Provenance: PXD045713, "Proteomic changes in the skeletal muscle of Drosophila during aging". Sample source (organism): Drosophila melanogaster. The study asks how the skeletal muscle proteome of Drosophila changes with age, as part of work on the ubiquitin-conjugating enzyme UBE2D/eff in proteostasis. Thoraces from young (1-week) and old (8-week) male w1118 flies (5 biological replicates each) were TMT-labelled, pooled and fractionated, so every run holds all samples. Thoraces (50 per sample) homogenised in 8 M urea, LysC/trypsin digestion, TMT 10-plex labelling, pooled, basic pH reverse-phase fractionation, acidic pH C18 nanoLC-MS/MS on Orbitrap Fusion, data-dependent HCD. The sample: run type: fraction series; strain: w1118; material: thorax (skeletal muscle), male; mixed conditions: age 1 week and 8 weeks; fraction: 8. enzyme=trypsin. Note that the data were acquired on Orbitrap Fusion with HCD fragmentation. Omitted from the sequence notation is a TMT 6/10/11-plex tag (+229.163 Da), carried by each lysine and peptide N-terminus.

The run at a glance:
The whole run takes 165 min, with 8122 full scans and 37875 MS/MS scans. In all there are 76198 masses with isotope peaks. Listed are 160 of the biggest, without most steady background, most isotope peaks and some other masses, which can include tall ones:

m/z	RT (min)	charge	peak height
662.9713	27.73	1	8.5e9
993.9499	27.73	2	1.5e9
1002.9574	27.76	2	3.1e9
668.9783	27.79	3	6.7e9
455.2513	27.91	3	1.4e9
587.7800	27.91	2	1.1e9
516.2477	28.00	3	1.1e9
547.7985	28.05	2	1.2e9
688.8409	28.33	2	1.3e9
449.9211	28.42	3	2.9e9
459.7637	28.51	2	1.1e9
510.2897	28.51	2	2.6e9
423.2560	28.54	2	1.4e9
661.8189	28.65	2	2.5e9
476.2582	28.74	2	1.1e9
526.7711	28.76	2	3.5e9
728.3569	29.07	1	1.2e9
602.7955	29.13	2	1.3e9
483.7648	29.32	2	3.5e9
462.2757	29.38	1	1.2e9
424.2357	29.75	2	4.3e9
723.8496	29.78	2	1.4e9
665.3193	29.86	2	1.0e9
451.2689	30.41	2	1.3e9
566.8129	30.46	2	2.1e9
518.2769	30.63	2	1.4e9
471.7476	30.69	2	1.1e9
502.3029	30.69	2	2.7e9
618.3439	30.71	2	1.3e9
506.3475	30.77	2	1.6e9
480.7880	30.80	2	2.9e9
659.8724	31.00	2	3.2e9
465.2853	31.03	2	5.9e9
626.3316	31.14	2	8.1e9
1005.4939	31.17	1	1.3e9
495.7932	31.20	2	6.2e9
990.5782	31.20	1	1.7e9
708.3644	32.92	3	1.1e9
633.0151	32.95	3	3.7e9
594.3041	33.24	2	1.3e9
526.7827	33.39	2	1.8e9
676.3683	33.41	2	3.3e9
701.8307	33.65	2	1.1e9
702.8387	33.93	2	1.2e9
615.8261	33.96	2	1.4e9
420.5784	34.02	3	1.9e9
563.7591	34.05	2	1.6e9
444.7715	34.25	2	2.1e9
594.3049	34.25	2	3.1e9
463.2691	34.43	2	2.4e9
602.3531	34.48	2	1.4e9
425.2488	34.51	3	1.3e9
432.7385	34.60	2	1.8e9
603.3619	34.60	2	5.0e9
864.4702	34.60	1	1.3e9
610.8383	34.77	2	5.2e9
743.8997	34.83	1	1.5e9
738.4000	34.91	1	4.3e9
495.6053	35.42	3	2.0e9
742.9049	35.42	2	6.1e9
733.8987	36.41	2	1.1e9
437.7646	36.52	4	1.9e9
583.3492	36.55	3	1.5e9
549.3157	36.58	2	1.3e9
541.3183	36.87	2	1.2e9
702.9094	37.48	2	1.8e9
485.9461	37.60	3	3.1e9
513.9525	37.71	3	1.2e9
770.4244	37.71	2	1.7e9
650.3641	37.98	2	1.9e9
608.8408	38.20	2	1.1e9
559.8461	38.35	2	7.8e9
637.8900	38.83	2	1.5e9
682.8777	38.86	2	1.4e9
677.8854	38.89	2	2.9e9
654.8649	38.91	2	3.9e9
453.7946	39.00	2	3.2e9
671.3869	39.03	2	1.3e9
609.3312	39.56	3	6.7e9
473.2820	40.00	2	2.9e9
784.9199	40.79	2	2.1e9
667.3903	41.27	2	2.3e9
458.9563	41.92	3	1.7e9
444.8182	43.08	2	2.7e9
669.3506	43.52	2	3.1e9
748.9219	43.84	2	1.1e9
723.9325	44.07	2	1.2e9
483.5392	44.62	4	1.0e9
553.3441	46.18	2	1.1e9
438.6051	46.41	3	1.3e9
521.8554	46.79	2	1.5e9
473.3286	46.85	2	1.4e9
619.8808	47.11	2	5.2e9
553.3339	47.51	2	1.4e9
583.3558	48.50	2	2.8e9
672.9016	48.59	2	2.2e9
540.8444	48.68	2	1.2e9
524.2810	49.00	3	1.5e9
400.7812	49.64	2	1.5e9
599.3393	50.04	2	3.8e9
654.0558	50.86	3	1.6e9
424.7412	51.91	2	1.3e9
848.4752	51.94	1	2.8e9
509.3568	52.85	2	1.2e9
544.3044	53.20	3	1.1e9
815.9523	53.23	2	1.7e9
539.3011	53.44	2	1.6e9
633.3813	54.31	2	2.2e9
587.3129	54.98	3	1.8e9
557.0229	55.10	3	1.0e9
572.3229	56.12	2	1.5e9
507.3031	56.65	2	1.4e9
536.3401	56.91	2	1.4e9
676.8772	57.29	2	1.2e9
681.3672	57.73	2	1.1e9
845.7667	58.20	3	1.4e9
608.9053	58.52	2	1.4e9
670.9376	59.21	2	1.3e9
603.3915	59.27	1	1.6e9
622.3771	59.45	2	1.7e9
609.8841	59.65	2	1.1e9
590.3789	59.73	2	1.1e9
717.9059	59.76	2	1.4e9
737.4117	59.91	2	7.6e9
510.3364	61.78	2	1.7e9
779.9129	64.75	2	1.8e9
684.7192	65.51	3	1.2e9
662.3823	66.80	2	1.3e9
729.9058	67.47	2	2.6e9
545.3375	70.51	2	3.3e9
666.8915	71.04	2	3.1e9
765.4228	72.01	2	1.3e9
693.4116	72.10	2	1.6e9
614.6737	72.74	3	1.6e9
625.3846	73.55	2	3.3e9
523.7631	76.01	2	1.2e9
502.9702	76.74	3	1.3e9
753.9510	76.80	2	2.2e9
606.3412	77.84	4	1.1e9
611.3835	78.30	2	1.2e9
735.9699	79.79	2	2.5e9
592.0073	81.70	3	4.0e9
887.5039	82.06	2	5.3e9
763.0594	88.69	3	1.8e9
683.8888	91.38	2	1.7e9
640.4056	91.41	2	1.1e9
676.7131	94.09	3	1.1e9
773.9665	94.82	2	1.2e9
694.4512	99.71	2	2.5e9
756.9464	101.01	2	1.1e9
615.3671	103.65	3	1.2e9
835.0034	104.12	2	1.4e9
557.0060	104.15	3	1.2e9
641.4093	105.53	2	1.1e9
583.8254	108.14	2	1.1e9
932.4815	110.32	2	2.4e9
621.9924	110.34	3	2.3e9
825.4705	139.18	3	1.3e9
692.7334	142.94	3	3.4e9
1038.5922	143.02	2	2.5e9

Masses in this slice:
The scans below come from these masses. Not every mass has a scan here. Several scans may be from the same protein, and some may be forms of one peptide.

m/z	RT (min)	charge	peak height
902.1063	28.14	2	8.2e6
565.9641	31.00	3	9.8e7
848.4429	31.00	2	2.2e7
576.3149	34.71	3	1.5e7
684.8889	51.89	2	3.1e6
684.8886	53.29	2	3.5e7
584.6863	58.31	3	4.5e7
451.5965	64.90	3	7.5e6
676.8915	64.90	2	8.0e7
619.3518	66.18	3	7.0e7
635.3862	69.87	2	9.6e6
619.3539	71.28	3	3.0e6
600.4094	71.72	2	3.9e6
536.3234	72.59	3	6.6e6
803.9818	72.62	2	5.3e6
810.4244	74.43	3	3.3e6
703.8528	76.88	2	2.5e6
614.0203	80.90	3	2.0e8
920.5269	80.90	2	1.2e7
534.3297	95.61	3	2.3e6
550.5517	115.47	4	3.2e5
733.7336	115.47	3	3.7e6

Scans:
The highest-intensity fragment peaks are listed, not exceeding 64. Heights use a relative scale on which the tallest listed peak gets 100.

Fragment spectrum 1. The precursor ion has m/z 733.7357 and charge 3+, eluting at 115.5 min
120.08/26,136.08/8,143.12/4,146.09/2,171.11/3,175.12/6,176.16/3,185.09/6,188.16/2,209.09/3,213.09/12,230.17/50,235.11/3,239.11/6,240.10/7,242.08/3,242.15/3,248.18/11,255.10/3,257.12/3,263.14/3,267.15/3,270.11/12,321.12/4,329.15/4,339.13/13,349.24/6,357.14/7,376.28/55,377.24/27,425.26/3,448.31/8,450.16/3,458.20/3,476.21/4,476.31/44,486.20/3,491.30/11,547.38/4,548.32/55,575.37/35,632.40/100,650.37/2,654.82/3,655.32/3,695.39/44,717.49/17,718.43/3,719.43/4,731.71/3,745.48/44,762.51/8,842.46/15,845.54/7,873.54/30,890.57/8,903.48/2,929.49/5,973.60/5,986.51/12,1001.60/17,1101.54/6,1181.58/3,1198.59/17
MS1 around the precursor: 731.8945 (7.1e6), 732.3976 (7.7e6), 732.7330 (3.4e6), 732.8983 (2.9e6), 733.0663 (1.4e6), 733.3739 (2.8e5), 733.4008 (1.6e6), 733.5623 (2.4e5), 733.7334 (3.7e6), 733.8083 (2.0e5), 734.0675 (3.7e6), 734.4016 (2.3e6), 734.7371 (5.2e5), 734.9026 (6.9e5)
ID: FVVGLQQPDGSFFGDK
Estimated confidence: 0.99
Matched peaks:
376.28: y1
491.30: y2
548.32: y3
695.39: y4
842.46: y5
929.49: y6
986.51: y7
1101.54: y8
1198.59: y9
377.24: b1
476.31: b2
575.37: b3
632.40: b4
745.48: b5
873.54: b6
1001.60: b7
654.82: y10-H2O 2+
349.24: a1
448.31: a2
547.38: a3
717.49: a5
845.54: a6
973.60: a7
143.12: internal GL-CO
171.11: internal GL
185.09: internal PD-CO
213.09: internal PD
235.11: internal SF
242.15: internal LQ
257.12: internal QQ
270.11: internal PDG
357.14: internal PDGS
120.08: imm F
230.17: cleaved tag
655.32: y10-H2O 2+ M+1

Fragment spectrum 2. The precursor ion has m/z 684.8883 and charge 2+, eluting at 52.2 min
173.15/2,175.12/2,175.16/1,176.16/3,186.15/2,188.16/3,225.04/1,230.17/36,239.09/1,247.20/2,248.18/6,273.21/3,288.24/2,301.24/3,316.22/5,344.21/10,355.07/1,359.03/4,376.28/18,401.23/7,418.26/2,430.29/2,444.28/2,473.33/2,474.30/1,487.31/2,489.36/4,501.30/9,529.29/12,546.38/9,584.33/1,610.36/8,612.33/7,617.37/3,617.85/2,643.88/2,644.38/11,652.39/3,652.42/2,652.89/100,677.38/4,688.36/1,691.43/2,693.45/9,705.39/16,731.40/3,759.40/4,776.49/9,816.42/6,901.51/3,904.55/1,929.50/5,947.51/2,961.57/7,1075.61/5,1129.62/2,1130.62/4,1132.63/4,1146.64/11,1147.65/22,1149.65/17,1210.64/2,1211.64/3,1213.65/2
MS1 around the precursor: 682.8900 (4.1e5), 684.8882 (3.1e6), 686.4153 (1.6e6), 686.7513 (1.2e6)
ID: NGQM(ox)FGLK
Estimated confidence: 0.99
Matched peaks:
376.28: y1
489.36: y2
546.38: y3
693.45: y4
344.21: b1
401.23: b2
529.29: b3
776.49: y5-CH4SO
904.55: y6-CH4SO
961.57: y7-CH4SO
612.33: b4-CH4SO
759.40: b5-CH4SO
816.42: b6-CH4SO
929.50: b7-CH4SO
316.22: a1
501.30: a3
652.89: precursor-CH4SO 2+
230.17: cleaved tag

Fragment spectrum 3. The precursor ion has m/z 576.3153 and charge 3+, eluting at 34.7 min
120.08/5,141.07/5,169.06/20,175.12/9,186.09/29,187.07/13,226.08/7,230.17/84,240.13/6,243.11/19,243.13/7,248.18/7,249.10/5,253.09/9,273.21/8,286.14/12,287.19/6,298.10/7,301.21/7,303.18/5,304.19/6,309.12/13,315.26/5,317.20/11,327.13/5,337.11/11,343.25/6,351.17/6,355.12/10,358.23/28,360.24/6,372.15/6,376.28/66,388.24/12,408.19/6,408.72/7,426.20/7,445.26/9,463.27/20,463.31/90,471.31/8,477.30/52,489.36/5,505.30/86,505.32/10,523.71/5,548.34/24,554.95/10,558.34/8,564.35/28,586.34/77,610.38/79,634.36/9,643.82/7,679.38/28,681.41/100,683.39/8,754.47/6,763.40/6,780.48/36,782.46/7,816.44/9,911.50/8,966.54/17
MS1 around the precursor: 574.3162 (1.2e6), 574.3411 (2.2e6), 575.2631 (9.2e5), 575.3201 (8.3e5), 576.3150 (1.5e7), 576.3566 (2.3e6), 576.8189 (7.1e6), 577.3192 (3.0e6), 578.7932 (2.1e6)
ID: IGADPVEHDTSK
Estimated confidence: 0.99
Matched peaks:
376.28: y1
463.31: y2
564.35: y3
679.38: y4
816.44: y5
408.72: y5 2+
343.25: b1
471.31: b3
586.34: b4
683.39: b5
782.46: b6
911.50: b7
315.26: a1
558.34: a4
754.47: a6
230.17: cleaved tag

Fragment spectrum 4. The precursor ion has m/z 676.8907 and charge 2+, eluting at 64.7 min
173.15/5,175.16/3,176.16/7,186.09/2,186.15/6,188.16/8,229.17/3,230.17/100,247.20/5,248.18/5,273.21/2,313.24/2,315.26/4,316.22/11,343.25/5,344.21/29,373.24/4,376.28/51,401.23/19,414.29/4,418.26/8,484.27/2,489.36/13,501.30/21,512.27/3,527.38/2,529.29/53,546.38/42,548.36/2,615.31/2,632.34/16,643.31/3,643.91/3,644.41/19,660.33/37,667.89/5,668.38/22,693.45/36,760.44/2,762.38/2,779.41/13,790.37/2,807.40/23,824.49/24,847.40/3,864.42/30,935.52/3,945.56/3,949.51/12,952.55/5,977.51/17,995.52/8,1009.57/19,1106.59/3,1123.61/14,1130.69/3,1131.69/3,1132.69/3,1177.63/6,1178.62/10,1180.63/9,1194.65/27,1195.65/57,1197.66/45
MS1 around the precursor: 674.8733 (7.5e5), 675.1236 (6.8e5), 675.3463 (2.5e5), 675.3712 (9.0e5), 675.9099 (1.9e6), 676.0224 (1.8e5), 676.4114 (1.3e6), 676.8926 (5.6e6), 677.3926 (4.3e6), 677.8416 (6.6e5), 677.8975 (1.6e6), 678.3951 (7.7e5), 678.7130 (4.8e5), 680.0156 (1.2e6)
Compared with scan 2, the neutral mass is about 16.00 Da lighter. The peaks in common include scan 2's b1, b2, b3, y1, y2, y3 and y4.
ID: NGQMFGLK
Estimated confidence: 0.99
Matched peaks:
376.28: y1
489.36: y2
546.38: y3
693.45: y4
824.49: y5
952.55: y6
1009.57: y7
344.21: b1
401.23: b2
529.29: b3
660.33: b4
807.40: b5
864.42: b6
977.51: b7
935.52: y6-NH3
512.27: b3-NH3
643.31: b4-NH3
790.37: b5-NH3
847.40: b6-NH3
316.22: a1
373.24: a2
501.30: a3
632.34: a4
779.41: a5
949.51: a7
667.89: precursor-H2O 2+
668.38: precursor-NH3 2+
186.09: internal GQ
230.17: cleaved tag

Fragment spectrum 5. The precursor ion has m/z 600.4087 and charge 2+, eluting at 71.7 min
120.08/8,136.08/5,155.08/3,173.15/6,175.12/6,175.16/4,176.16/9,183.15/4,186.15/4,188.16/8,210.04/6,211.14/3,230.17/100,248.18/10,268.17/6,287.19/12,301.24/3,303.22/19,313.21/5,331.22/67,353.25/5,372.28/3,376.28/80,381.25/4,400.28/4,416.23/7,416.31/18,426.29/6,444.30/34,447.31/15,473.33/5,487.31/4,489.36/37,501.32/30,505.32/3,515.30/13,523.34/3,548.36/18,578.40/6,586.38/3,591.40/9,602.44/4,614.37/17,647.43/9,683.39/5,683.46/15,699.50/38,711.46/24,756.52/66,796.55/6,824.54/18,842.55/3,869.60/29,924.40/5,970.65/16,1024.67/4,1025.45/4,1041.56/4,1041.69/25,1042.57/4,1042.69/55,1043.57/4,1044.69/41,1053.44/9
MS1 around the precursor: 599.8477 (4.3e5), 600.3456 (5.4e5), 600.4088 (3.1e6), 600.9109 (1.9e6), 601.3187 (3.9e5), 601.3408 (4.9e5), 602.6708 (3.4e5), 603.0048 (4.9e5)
ID: TIPGIIK
Estimated confidence: 0.60
Lower-ranked matches: TIGPIIK - 0.15
Two adjacent residues could be the other way round.
Matched peaks (first sequence):
376.28: y1
489.36: y2
602.44: y3
756.52: y5
869.60: y6
331.22: b1
444.30: b2
711.46: b5
824.54: b6
426.29: b2-H2O
523.34: b3-H2O
303.22: a1
416.31: a2
683.46: a5
796.55: a6
591.40: precursor-H2O 2+
155.08: internal PG
183.15: internal IP-CO
211.14: internal IP
268.17: internal IPG
381.25: internal IPGI
230.17: cleaved tag

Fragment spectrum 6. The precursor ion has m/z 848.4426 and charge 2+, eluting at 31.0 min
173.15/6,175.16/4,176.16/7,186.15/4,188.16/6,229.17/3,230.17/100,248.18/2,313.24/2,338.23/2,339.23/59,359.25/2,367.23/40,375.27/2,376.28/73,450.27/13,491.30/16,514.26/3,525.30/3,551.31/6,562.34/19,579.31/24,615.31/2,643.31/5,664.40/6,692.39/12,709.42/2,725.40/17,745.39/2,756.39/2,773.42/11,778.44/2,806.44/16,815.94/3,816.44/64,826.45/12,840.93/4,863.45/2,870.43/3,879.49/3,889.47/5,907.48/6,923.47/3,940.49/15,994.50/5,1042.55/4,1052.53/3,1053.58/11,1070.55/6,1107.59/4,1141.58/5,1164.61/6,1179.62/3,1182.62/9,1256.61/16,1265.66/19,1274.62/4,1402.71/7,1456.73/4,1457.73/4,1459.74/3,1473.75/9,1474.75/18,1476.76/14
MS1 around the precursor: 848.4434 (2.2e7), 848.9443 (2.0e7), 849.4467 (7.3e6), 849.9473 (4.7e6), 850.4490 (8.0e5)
ID: HM(ox)ELNTYADK
Estimated confidence: 0.99
Matched peaks:
376.28: y1
491.30: y2
562.34: y3
725.40: y4
826.45: y5
940.49: y6
1053.58: y7
1182.62: y8
367.23: b1
514.26: b2
643.31: b3
756.39: b4
870.43: b5
359.25: y1-NH3
923.47: y6-NH3
1164.61: y8-H2O
1265.66: y9-CH4SO
450.27: b2-CH4SO
579.31: b3-CH4SO
692.39: b4-CH4SO
806.44: b5-CH4SO
907.48: b6-CH4SO
1070.55: b7-CH4SO
1141.58: b8-CH4SO
1256.61: b9-CH4SO
339.23: a1
615.31: a3
816.44: precursor-CH4SO 2+
230.17: cleaved tag

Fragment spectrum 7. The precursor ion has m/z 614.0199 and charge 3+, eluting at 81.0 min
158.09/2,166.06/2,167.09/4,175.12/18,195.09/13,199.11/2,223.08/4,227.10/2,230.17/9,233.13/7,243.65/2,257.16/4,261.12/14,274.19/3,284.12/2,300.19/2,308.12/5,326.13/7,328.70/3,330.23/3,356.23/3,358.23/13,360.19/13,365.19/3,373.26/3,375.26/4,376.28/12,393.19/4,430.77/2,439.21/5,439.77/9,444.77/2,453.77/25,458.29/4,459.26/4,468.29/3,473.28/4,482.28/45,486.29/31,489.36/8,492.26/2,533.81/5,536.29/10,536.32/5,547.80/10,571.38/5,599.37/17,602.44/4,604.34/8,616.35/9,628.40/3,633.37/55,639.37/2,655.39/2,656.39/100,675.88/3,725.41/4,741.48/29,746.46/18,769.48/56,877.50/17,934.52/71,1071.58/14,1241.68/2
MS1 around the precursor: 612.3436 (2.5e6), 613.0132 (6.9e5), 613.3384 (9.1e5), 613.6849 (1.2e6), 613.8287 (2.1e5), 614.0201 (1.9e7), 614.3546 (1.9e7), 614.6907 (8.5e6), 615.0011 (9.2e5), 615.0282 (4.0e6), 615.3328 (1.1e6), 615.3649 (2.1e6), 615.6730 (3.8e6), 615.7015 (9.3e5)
ID: QQLGIHGMLPYVVR
Estimated confidence: 0.99
Matched peaks:
175.12: y1
274.19: y2
373.26: y3
536.32: y4
633.37: y5
746.46: y6
877.50: y7
934.52: y8
1071.58: y9
536.29: y9 2+
1241.68: y11
358.23: b1
486.29: b2
599.37: b3
656.39: b4
769.48: b5
453.77: b6 2+
482.28: b7 2+
547.80: b8 2+
604.34: b9 2+
158.09: y1-NH3
257.16: y2-NH3
356.23: y3-NH3
616.35: y5-NH3
639.37: b4-NH3
444.77: b6-H2O 2+
473.28: b7-H2O 2+
330.23: a1
458.29: a2
571.38: a3
628.40: a4
741.48: a5
167.09: internal HG-CO
195.09: internal HG
233.13: internal PY-CO
261.12: internal PY
326.13: internal HGM
360.19: internal PYV
365.19: internal GIHG
439.21: internal IHGM
459.26: internal PYVV
230.17: cleaved tag

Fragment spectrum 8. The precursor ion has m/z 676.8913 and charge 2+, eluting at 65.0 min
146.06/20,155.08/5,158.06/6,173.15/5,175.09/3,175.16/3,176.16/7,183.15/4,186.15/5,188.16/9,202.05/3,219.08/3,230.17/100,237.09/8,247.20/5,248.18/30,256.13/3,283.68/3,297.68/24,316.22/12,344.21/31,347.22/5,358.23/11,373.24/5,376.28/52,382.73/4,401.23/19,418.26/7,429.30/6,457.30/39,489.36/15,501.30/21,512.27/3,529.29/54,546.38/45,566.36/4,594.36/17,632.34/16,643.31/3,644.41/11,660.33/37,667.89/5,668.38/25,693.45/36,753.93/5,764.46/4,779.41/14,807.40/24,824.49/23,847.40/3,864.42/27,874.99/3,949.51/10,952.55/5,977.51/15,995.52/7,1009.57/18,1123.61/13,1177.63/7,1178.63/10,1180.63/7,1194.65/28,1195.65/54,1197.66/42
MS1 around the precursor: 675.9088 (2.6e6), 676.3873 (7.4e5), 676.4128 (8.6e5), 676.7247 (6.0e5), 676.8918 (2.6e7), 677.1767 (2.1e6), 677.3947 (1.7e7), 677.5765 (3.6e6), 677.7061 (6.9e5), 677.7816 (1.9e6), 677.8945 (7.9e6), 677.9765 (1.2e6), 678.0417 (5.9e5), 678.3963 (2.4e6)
The same precursor as scan 4 and at about the same time. The peaks in common include scan 4's b7, y1, y2, y3, y4, y5, y6 and y7.
ID: NGQMFGLK
Estimated confidence: 0.99
Matched peaks:
376.28: y1
489.36: y2
546.38: y3
693.45: y4
824.49: y5
952.55: y6
1009.57: y7
344.21: b1
401.23: b2
529.29: b3
660.33: b4
807.40: b5
864.42: b6
977.51: b7
512.27: b3-NH3
643.31: b4-NH3
847.40: b6-NH3
316.22: a1
373.24: a2
501.30: a3
632.34: a4
779.41: a5
949.51: a7
667.89: precursor-H2O 2+
668.38: precursor-NH3 2+
230.17: cleaved tag

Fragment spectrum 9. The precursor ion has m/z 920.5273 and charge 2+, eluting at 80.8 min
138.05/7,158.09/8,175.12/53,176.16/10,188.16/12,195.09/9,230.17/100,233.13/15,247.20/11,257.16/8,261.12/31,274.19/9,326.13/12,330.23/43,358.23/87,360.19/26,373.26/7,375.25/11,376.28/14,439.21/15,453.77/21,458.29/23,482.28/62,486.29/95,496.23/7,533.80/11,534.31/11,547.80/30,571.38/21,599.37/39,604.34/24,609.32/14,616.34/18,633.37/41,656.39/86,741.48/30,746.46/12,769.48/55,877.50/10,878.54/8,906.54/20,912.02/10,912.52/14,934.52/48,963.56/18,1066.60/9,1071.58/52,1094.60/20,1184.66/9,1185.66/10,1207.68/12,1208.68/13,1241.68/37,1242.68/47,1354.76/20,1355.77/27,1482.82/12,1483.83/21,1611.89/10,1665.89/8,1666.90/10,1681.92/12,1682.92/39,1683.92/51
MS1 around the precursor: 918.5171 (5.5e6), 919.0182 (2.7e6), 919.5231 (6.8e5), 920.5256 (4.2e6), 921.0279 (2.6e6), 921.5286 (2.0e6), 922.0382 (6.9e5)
Same neutral mass as scan 7, in a different charge state and at about the same time. Recurring here: that scan's y2, y3, y5, y6, y7, y8, y9 and y11.
ID: QQLGIHGMLPYVVR
Estimated confidence: 0.99
Matched peaks:
175.12: y1
274.19: y2
373.26: y3
633.37: y5
746.46: y6
877.50: y7
934.52: y8
1071.58: y9
1184.66: y10
1241.68: y11
1354.76: y12
1482.82: y13
358.23: b1
486.29: b2
599.37: b3
656.39: b4
769.48: b5
906.54: b6
963.56: b7
482.28: b7 2+
1094.60: b8
547.80: b8 2+
1207.68: b9
604.34: b9 2+
158.09: y1-NH3
257.16: y2-NH3
616.34: y5-NH3
330.23: a1
458.29: a2
571.38: a3
741.48: a5
878.54: a6
1066.60: a8
912.02: precursor-NH3 2+
195.09: internal HG
233.13: internal PY-CO
261.12: internal PY
326.13: internal HGM
360.19: internal PYV
439.21: internal IHGM
230.17: cleaved tag
912.52: precursor-NH3 2+ M+1
1185.66: y10 M+1
1208.68: b9 M+1
1242.68: y11 M+1
1355.77: y12 M+1
1483.83: y13 M+1

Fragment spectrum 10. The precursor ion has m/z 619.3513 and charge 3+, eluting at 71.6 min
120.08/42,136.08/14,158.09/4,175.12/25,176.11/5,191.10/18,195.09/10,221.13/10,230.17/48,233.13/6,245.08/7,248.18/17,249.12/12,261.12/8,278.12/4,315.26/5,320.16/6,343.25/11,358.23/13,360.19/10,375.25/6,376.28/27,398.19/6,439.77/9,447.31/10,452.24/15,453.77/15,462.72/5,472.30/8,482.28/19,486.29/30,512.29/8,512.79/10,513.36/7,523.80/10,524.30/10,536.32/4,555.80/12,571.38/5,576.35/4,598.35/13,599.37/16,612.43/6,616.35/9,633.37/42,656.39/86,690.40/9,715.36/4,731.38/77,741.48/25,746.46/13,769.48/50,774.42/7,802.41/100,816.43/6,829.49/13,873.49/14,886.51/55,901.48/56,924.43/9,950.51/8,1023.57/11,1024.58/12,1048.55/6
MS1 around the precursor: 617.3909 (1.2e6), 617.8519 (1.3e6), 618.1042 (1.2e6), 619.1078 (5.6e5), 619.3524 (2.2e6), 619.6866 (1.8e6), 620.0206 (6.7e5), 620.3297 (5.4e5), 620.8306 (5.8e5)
Relative to scan 9, this peptide measures about 15.99 Da heavier. The peaks in common include scan 9's b2, b3, b4, b5, b7 2+, y1, y5 and y6. Moved by the same mass, divided by the ion's charge: scan 9's b8 2+ to 555.80, y8 to 950.51.
ID: QQLGIHGM(ox)LPYVVR
Estimated confidence: 0.99
Matched peaks:
175.12: y1
536.32: y4
633.37: y5
746.46: y6
950.51: y8
358.23: b1
486.29: b2
599.37: b3
656.39: b4
769.48: b5
453.77: b6 2+
482.28: b7 2+
555.80: b8 2+
158.09: y1-NH3
616.35: y5-NH3
829.49: y7-CH4SO
886.51: y8-CH4SO
1023.57: y9-CH4SO
571.38: a3
741.48: a5
360.19: internal PYV
136.08: imm Y
230.17: cleaved tag
1024.58: y9-CH4SO M+1

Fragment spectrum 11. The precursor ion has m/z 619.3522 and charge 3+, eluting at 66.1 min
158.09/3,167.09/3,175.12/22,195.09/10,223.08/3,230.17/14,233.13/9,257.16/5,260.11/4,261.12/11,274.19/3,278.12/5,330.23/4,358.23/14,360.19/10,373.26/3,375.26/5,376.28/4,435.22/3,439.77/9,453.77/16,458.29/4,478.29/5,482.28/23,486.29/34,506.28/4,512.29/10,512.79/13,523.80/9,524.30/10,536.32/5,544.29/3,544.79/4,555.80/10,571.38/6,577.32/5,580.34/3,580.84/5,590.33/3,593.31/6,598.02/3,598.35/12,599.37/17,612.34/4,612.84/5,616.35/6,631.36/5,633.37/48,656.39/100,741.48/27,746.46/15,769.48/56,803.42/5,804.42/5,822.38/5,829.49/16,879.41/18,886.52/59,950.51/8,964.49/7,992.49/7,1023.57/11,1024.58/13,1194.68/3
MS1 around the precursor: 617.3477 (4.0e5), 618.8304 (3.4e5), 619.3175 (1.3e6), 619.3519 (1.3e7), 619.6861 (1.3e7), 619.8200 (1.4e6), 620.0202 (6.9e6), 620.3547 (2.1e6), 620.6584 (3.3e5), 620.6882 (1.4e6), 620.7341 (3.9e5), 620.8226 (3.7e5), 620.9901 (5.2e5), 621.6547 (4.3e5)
The same precursor as scan 10, but 5 min earlier. Recurring here: that scan's b6 2+, b7 2+, b8 2+, y1, y4, y5, y6 and y8.
ID: QQLGIHGM(ox)LPYVVR
Estimated confidence: 0.99
Matched peaks:
175.12: y1
274.19: y2
373.26: y3
536.32: y4
633.37: y5
746.46: y6
950.51: y8
544.29: y9 2+
358.23: b1
486.29: b2
599.37: b3
656.39: b4
769.48: b5
453.77: b6 2+
482.28: b7 2+
555.80: b8 2+
612.34: b9 2+
158.09: y1-NH3
257.16: y2-NH3
616.35: y5-NH3
829.49: y7-CH4SO
886.52: y8-CH4SO
1023.57: y9-CH4SO
512.29: y9-CH4SO 2+
330.23: a1
458.29: a2
571.38: a3
741.48: a5
598.02: precursor-CH4SO 3+
167.09: internal HG-CO
195.09: internal HG
233.13: internal PY-CO
261.12: internal PY
360.19: internal PYV
230.17: cleaved tag
544.79: y9 2+ M+1
612.84: b9 2+ M+1
1024.58: y9-CH4SO M+1

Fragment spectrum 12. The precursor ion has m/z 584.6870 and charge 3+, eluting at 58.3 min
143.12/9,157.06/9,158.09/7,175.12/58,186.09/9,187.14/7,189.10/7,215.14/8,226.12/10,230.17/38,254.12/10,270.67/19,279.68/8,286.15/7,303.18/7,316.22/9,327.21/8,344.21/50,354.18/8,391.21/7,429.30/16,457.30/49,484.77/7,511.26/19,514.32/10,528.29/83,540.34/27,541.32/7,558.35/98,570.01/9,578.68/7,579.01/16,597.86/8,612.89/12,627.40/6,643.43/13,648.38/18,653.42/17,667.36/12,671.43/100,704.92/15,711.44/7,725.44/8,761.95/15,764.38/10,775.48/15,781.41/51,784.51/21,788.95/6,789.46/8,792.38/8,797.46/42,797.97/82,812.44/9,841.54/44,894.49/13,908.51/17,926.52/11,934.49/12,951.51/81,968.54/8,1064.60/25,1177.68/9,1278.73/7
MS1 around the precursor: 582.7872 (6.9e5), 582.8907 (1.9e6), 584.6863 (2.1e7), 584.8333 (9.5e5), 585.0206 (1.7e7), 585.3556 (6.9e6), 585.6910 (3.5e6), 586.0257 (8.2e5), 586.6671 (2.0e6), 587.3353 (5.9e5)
ID: NITLIGINRPQQR
Estimated confidence: 0.99
Matched peaks:
175.12: y1
303.18: y2
528.29: y4
968.54: y8
484.77: y8 2+
541.32: y9 2+
597.86: y10 2+
648.38: y11 2+
704.92: y12 2+
344.21: b1
457.30: b2
558.35: b3
671.43: b4
784.51: b5
841.54: b6
612.89: b9 2+
725.44: b11 2+
789.46: b12 2+
158.09: y1-NH3
286.15: y2-NH3
511.26: y4-NH3
667.36: y5-NH3
781.41: y6-NH3
391.21: y6-NH3 2+
894.49: y7-NH3
951.51: y8-NH3
1064.60: y9-NH3
1177.68: y10-NH3
1278.73: y11-NH3
540.34: b3-H2O
653.42: b4-H2O
316.22: a1
429.30: a2
643.43: a4
578.68: precursor-H2O 3+
579.01: precursor-NH3 3+
187.14: internal IT-CO
215.14: internal IT
226.12: internal PQ
354.18: internal PQQ
230.17: cleaved tag

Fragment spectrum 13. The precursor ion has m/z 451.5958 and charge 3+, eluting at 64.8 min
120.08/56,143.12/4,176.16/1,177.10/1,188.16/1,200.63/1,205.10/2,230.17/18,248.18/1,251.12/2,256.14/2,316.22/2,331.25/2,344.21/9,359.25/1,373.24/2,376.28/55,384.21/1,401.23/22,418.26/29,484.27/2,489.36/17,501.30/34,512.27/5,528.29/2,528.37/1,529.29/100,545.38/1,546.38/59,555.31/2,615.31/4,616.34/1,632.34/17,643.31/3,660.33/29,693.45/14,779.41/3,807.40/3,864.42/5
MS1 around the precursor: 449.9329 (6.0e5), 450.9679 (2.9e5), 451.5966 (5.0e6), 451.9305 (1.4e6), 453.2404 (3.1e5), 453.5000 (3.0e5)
The same neutral mass as scan 4, at another charge and at about the same time. Shared peaks include that scan's b3, b4, b5, b6, y1, y2, y3 and y4.
ID: NGQMFGLK
Estimated confidence: 0.99
Matched peaks:
376.28: y1
489.36: y2
546.38: y3
693.45: y4
344.21: b1
401.23: b2
529.29: b3
660.33: b4
807.40: b5
864.42: b6
359.25: y1-NH3
528.37: y3-H2O
384.21: b2-NH3
512.27: b3-NH3
643.31: b4-NH3
316.22: a1
373.24: a2
501.30: a3
632.34: a4
779.41: a5
177.10: internal FG-CO
205.10: internal FG
120.08: imm F
230.17: cleaved tag

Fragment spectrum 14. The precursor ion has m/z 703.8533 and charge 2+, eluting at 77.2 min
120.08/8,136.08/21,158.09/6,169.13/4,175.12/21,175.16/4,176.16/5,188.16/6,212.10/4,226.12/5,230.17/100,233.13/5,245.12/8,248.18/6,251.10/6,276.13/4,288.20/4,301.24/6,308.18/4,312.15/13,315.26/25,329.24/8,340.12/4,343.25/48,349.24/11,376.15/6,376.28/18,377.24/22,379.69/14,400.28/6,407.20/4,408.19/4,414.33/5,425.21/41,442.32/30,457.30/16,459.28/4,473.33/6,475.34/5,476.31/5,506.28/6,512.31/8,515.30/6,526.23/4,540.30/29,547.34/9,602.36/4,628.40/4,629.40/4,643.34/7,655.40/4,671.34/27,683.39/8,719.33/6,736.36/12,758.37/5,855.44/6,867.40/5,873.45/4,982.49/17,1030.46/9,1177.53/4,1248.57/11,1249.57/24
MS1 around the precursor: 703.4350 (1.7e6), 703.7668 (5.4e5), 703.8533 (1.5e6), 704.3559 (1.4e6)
ID: FYMPVDYSR
Estimated confidence: 0.99
Matched peaks:
175.12: y1
425.21: y3
736.36: y6
867.40: y7
1030.46: y8
377.24: b1
540.30: b2
671.34: b3
982.49: b6
158.09: y1-NH3
245.12: y2-NH3
407.20: y3-H2O
408.19: y3-NH3
719.33: y6-NH3
349.24: a1
512.31: a2
643.34: a3
312.15: internal PVD
120.08: imm F
136.08: imm Y
230.17: cleaved tag

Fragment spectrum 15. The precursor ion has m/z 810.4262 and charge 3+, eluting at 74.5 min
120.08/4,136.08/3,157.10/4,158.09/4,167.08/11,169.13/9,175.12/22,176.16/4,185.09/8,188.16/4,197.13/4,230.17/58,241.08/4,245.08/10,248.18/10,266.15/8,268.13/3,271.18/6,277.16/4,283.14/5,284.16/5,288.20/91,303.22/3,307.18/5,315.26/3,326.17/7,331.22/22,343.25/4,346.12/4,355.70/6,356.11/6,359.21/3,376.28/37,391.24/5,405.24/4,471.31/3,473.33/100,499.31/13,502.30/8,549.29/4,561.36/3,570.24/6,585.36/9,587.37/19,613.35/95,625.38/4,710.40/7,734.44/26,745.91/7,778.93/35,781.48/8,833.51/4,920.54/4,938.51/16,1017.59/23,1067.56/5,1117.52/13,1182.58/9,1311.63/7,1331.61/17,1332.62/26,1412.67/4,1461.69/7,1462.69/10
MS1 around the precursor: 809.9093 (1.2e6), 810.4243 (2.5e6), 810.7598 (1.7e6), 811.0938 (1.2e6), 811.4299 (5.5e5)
ID: TPANPVEEDETPSVFNPK
Estimated confidence: 0.99
Matched peaks:
376.28: y1
473.33: y2
587.37: y3
734.44: y4
833.51: y5
920.54: y6
1017.59: y7
331.22: b1
499.31: b3
613.35: b4
710.40: b5
938.51: b7
1067.56: b8
1182.58: b9
1311.63: b10
1412.67: b11
359.21: y4-NH3 2+
303.22: a1
471.31: a3
585.36: a4
157.10: internal PS-CO
167.08: internal PS-H2O
169.13: internal PV-CO
185.09: internal PS
197.13: internal PV
245.08: internal ED
266.15: internal PSV-H2O
283.14: internal PAN
284.16: internal PSV
326.17: internal PVE
346.12: internal DET
570.24: internal PVEED
120.08: imm F
230.17: cleaved tag

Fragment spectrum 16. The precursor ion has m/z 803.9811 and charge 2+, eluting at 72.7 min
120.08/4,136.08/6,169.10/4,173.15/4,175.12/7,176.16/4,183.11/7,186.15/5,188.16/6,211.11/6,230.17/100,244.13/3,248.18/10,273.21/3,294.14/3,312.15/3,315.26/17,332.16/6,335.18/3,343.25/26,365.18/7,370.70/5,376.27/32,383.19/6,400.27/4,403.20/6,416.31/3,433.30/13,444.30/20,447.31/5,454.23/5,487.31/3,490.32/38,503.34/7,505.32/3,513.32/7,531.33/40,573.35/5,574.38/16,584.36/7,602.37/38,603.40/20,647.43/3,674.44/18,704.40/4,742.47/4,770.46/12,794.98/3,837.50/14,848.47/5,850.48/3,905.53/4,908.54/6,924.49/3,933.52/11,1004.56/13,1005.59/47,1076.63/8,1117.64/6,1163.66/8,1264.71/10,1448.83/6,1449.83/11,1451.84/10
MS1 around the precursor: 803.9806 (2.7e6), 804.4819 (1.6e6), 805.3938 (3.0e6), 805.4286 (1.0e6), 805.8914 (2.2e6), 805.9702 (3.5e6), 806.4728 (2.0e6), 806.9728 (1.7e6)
ID: LTSAPAYALGGK
Estimated confidence: 0.99
Matched peaks:
376.27: y1
433.30: y2
490.32: y3
603.40: y4
674.44: y5
837.50: y6
908.54: y7
1005.59: y8
1076.63: y9
1163.66: y10
1264.71: y11
343.25: b1
444.30: b2
531.33: b3
602.37: b4
770.46: b6
933.52: b7
1004.56: b8
1117.64: b9
513.32: b3-H2O
584.36: b4-H2O
315.26: a1
416.31: a2
503.34: a3
574.38: a4
742.47: a6
905.53: a7
794.98: precursor-H2O 2+
169.10: internal AP
332.16: internal PAY
403.20: internal APAY
136.08: imm Y
230.17: cleaved tag

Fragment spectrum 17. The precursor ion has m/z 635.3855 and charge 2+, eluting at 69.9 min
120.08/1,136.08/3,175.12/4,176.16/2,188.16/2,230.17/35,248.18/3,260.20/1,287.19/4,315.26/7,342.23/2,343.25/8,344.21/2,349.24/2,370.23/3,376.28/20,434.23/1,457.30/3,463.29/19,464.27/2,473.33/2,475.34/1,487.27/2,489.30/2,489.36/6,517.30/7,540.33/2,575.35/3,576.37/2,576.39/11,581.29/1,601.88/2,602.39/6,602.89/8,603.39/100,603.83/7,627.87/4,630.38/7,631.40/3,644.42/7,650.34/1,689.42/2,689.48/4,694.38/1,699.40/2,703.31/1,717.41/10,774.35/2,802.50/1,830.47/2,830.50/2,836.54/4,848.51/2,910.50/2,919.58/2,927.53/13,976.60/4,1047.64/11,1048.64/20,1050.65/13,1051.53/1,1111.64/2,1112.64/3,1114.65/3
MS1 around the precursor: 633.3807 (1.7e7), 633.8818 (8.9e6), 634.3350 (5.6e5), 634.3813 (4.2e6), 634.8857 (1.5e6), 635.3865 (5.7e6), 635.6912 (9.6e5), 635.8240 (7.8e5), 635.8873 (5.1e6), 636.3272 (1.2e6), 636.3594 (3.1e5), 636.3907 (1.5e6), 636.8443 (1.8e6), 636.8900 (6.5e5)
ID: GM(ox)FISIK
Estimated confidence: 0.90
Matched peaks:
376.28: y1
489.36: y2
576.39: y3
689.48: y4
836.54: y5
287.19: b1
434.23: b2
581.29: b3
694.38: b4
919.58: y6-CH4SO
370.23: b2-CH4SO
517.30: b3-CH4SO
630.38: b4-CH4SO
717.41: b5-CH4SO
830.50: b6-CH4SO
603.39: precursor-CH4SO 2+
120.08: imm F
230.17: cleaved tag

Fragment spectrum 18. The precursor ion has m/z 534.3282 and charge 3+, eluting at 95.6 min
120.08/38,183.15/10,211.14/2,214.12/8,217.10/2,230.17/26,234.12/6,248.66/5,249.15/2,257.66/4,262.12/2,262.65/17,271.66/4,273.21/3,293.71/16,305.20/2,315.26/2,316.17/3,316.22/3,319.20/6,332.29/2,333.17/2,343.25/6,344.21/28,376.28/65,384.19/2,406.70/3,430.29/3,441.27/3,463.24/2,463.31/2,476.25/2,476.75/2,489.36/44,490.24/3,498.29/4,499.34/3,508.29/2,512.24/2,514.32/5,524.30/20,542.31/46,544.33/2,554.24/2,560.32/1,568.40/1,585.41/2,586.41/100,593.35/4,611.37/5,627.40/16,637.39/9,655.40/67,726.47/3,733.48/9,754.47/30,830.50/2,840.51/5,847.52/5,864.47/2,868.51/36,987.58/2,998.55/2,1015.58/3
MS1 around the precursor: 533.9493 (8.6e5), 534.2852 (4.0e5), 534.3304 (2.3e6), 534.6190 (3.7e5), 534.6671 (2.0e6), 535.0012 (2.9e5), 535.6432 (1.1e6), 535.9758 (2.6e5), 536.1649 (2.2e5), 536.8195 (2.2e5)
ID: NPTIVNFPIK
Estimated confidence: 0.90
Matched peaks:
376.28: y1
489.36: y2
586.41: y3
293.71: y3 2+
733.48: y4
847.52: y5
344.21: b1
441.27: b2
542.31: b3
655.40: b4
754.47: b5
868.51: b6
1015.58: b7
568.40: y3-H2O
830.50: y5-NH3
524.30: b3-H2O
637.39: b4-H2O
998.55: b7-NH3
316.22: a1
514.32: a3
627.40: a4
726.47: a5
840.51: a6
987.58: a7
183.15: internal PI-CO
211.14: internal PI
214.12: internal VN
234.12: internal NF-CO
262.12: internal NF
120.08: imm F
230.17: cleaved tag

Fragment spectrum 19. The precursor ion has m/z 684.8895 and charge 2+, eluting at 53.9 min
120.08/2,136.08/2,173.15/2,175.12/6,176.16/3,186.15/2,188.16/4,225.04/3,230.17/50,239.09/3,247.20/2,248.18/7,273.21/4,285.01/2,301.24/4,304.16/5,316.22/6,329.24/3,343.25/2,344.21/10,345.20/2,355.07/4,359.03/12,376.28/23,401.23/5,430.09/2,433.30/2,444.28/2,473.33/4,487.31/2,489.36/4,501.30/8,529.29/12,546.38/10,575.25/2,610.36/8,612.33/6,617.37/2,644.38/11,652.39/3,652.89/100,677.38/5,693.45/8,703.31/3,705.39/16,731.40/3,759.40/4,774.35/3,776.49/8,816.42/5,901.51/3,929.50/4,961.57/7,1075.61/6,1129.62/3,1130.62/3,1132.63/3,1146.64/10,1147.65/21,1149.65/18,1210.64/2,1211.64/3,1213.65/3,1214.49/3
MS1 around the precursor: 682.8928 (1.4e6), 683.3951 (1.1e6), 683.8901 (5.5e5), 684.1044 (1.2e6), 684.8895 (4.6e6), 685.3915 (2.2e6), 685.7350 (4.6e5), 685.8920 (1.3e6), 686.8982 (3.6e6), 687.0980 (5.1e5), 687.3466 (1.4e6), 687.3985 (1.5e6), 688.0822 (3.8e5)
The same precursor as scan 2, but 2 min later. Recurring here: that scan's b1, b2, b3, y1, y2, y3 and y4.
ID: NGQM(ox)FGLK
Estimated confidence: 0.99
Matched peaks:
376.28: y1
489.36: y2
546.38: y3
693.45: y4
344.21: b1
401.23: b2
529.29: b3
776.49: y5-CH4SO
961.57: y7-CH4SO
612.33: b4-CH4SO
759.40: b5-CH4SO
816.42: b6-CH4SO
929.50: b7-CH4SO
316.22: a1
501.30: a3
652.89: precursor-CH4SO 2+
120.08: imm F
230.17: cleaved tag

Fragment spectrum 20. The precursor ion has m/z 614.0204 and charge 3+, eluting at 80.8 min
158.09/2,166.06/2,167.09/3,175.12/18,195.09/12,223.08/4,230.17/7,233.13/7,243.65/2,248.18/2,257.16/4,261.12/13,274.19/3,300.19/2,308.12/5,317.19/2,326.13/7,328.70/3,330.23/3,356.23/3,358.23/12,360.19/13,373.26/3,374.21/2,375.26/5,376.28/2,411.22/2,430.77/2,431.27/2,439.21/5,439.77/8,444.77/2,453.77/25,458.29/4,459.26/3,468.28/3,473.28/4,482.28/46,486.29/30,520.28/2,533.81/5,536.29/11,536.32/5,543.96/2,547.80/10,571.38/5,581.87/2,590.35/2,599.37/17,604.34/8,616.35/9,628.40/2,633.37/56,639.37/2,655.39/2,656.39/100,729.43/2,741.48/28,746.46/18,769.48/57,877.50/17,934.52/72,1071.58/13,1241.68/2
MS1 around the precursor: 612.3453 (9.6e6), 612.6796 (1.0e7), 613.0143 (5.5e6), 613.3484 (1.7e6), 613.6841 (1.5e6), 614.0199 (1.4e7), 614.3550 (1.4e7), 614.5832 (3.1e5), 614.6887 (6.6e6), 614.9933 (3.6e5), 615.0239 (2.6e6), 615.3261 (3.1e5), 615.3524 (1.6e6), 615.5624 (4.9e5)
Same neutral mass as scan 9, at another charge and at about the same time. Recurring here: scan 9's y2, y3, y5, y6, y7, y8, y9 and y11.
ID: QQLGIHGMLPYVVR
Estimated confidence: 0.99
Matched peaks:
175.12: y1
274.19: y2
373.26: y3
536.32: y4
633.37: y5
317.19: y5 2+
746.46: y6
877.50: y7
934.52: y8
1071.58: y9
536.29: y9 2+
1241.68: y11
358.23: b1
486.29: b2
599.37: b3
656.39: b4
769.48: b5
453.77: b6 2+
482.28: b7 2+
547.80: b8 2+
604.34: b9 2+
158.09: y1-NH3
257.16: y2-NH3
356.23: y3-NH3
616.35: y5-NH3
729.43: y6-NH3
639.37: b4-NH3
444.77: b6-H2O 2+
473.28: b7-H2O 2+
330.23: a1
458.29: a2
571.38: a3
628.40: a4
741.48: a5
167.09: internal HG-CO
195.09: internal HG
233.13: internal PY-CO
261.12: internal PY
326.13: internal HGM
360.19: internal PYV
374.21: internal LPY
439.21: internal IHGM
459.26: internal PYVV
230.17: cleaved tag

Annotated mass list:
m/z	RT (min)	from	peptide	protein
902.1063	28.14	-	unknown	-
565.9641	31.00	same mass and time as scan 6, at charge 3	HM(ox)ELNTYADK	Idh3a
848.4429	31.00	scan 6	HM(ox)ELNTYADK	Idh3a
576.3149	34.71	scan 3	IGADPVEHDTSK	Ppn
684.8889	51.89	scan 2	NGQM(ox)FGLK	Ppn
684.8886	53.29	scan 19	NGQM(ox)FGLK	Ppn
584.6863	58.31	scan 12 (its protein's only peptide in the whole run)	NITLIGINRPQQR	Srlp (rests on one peptide)
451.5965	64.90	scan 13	NGQMFGLK	Ppn
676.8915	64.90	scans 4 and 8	NGQMFGLK	Ppn
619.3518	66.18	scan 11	QQLGIHGM(ox)LPYVVR	Men
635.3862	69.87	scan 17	GM(ox)FISIK	Men
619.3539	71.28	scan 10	QQLGIHGM(ox)LPYVVR	Men
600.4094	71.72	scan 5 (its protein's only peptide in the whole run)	TIPGIIK (uncertain)	RE01453p (Q9VZ71), if the peptide is right (rests on one peptide)
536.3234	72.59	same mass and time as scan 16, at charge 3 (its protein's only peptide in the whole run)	LTSAPAYALGGK	Cpr76Bd (rests on one peptide)
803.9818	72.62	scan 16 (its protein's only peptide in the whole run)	LTSAPAYALGGK	Cpr76Bd (rests on one peptide)
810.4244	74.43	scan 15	TPANPVEEDETPSVFNPK	Usp39
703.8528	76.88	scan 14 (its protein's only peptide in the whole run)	FYMPVDYSR	Lsp1alpha (rests on one peptide)
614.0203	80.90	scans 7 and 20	QQLGIHGMLPYVVR	Men
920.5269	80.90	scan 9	QQLGIHGMLPYVVR	Men
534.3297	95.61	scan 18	NPTIVNFPIK	Usp39
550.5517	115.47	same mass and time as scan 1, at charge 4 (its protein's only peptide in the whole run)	FVVGLQQPDGSFFGDK	RabGGTb (rests on one peptide)
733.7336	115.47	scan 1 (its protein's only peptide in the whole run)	FVVGLQQPDGSFFGDK	RabGGTb (rests on one peptide)

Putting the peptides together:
- Scans 2, 3, 4, 8, 13 and 19: 2 peptides of Papilin (Ppn, Q868Z9). These scans cover residues 2059-2070 and 2655-2662 of its 2898 residues.
- Scans 7, 9, 10, 11, 17 and 20: 2 peptides of Malic enzyme (Men, Q9NIW2). These scans cover residues 239-252 and 325-331 of its 763 residues.
- Scans 15 and 18: 2 peptides of Ubiquitin carboxyl-terminal hydrolase 39 (Usp39, Q9VWP1). These scans cover residues 17-34 and 401-410 of its 494 residues.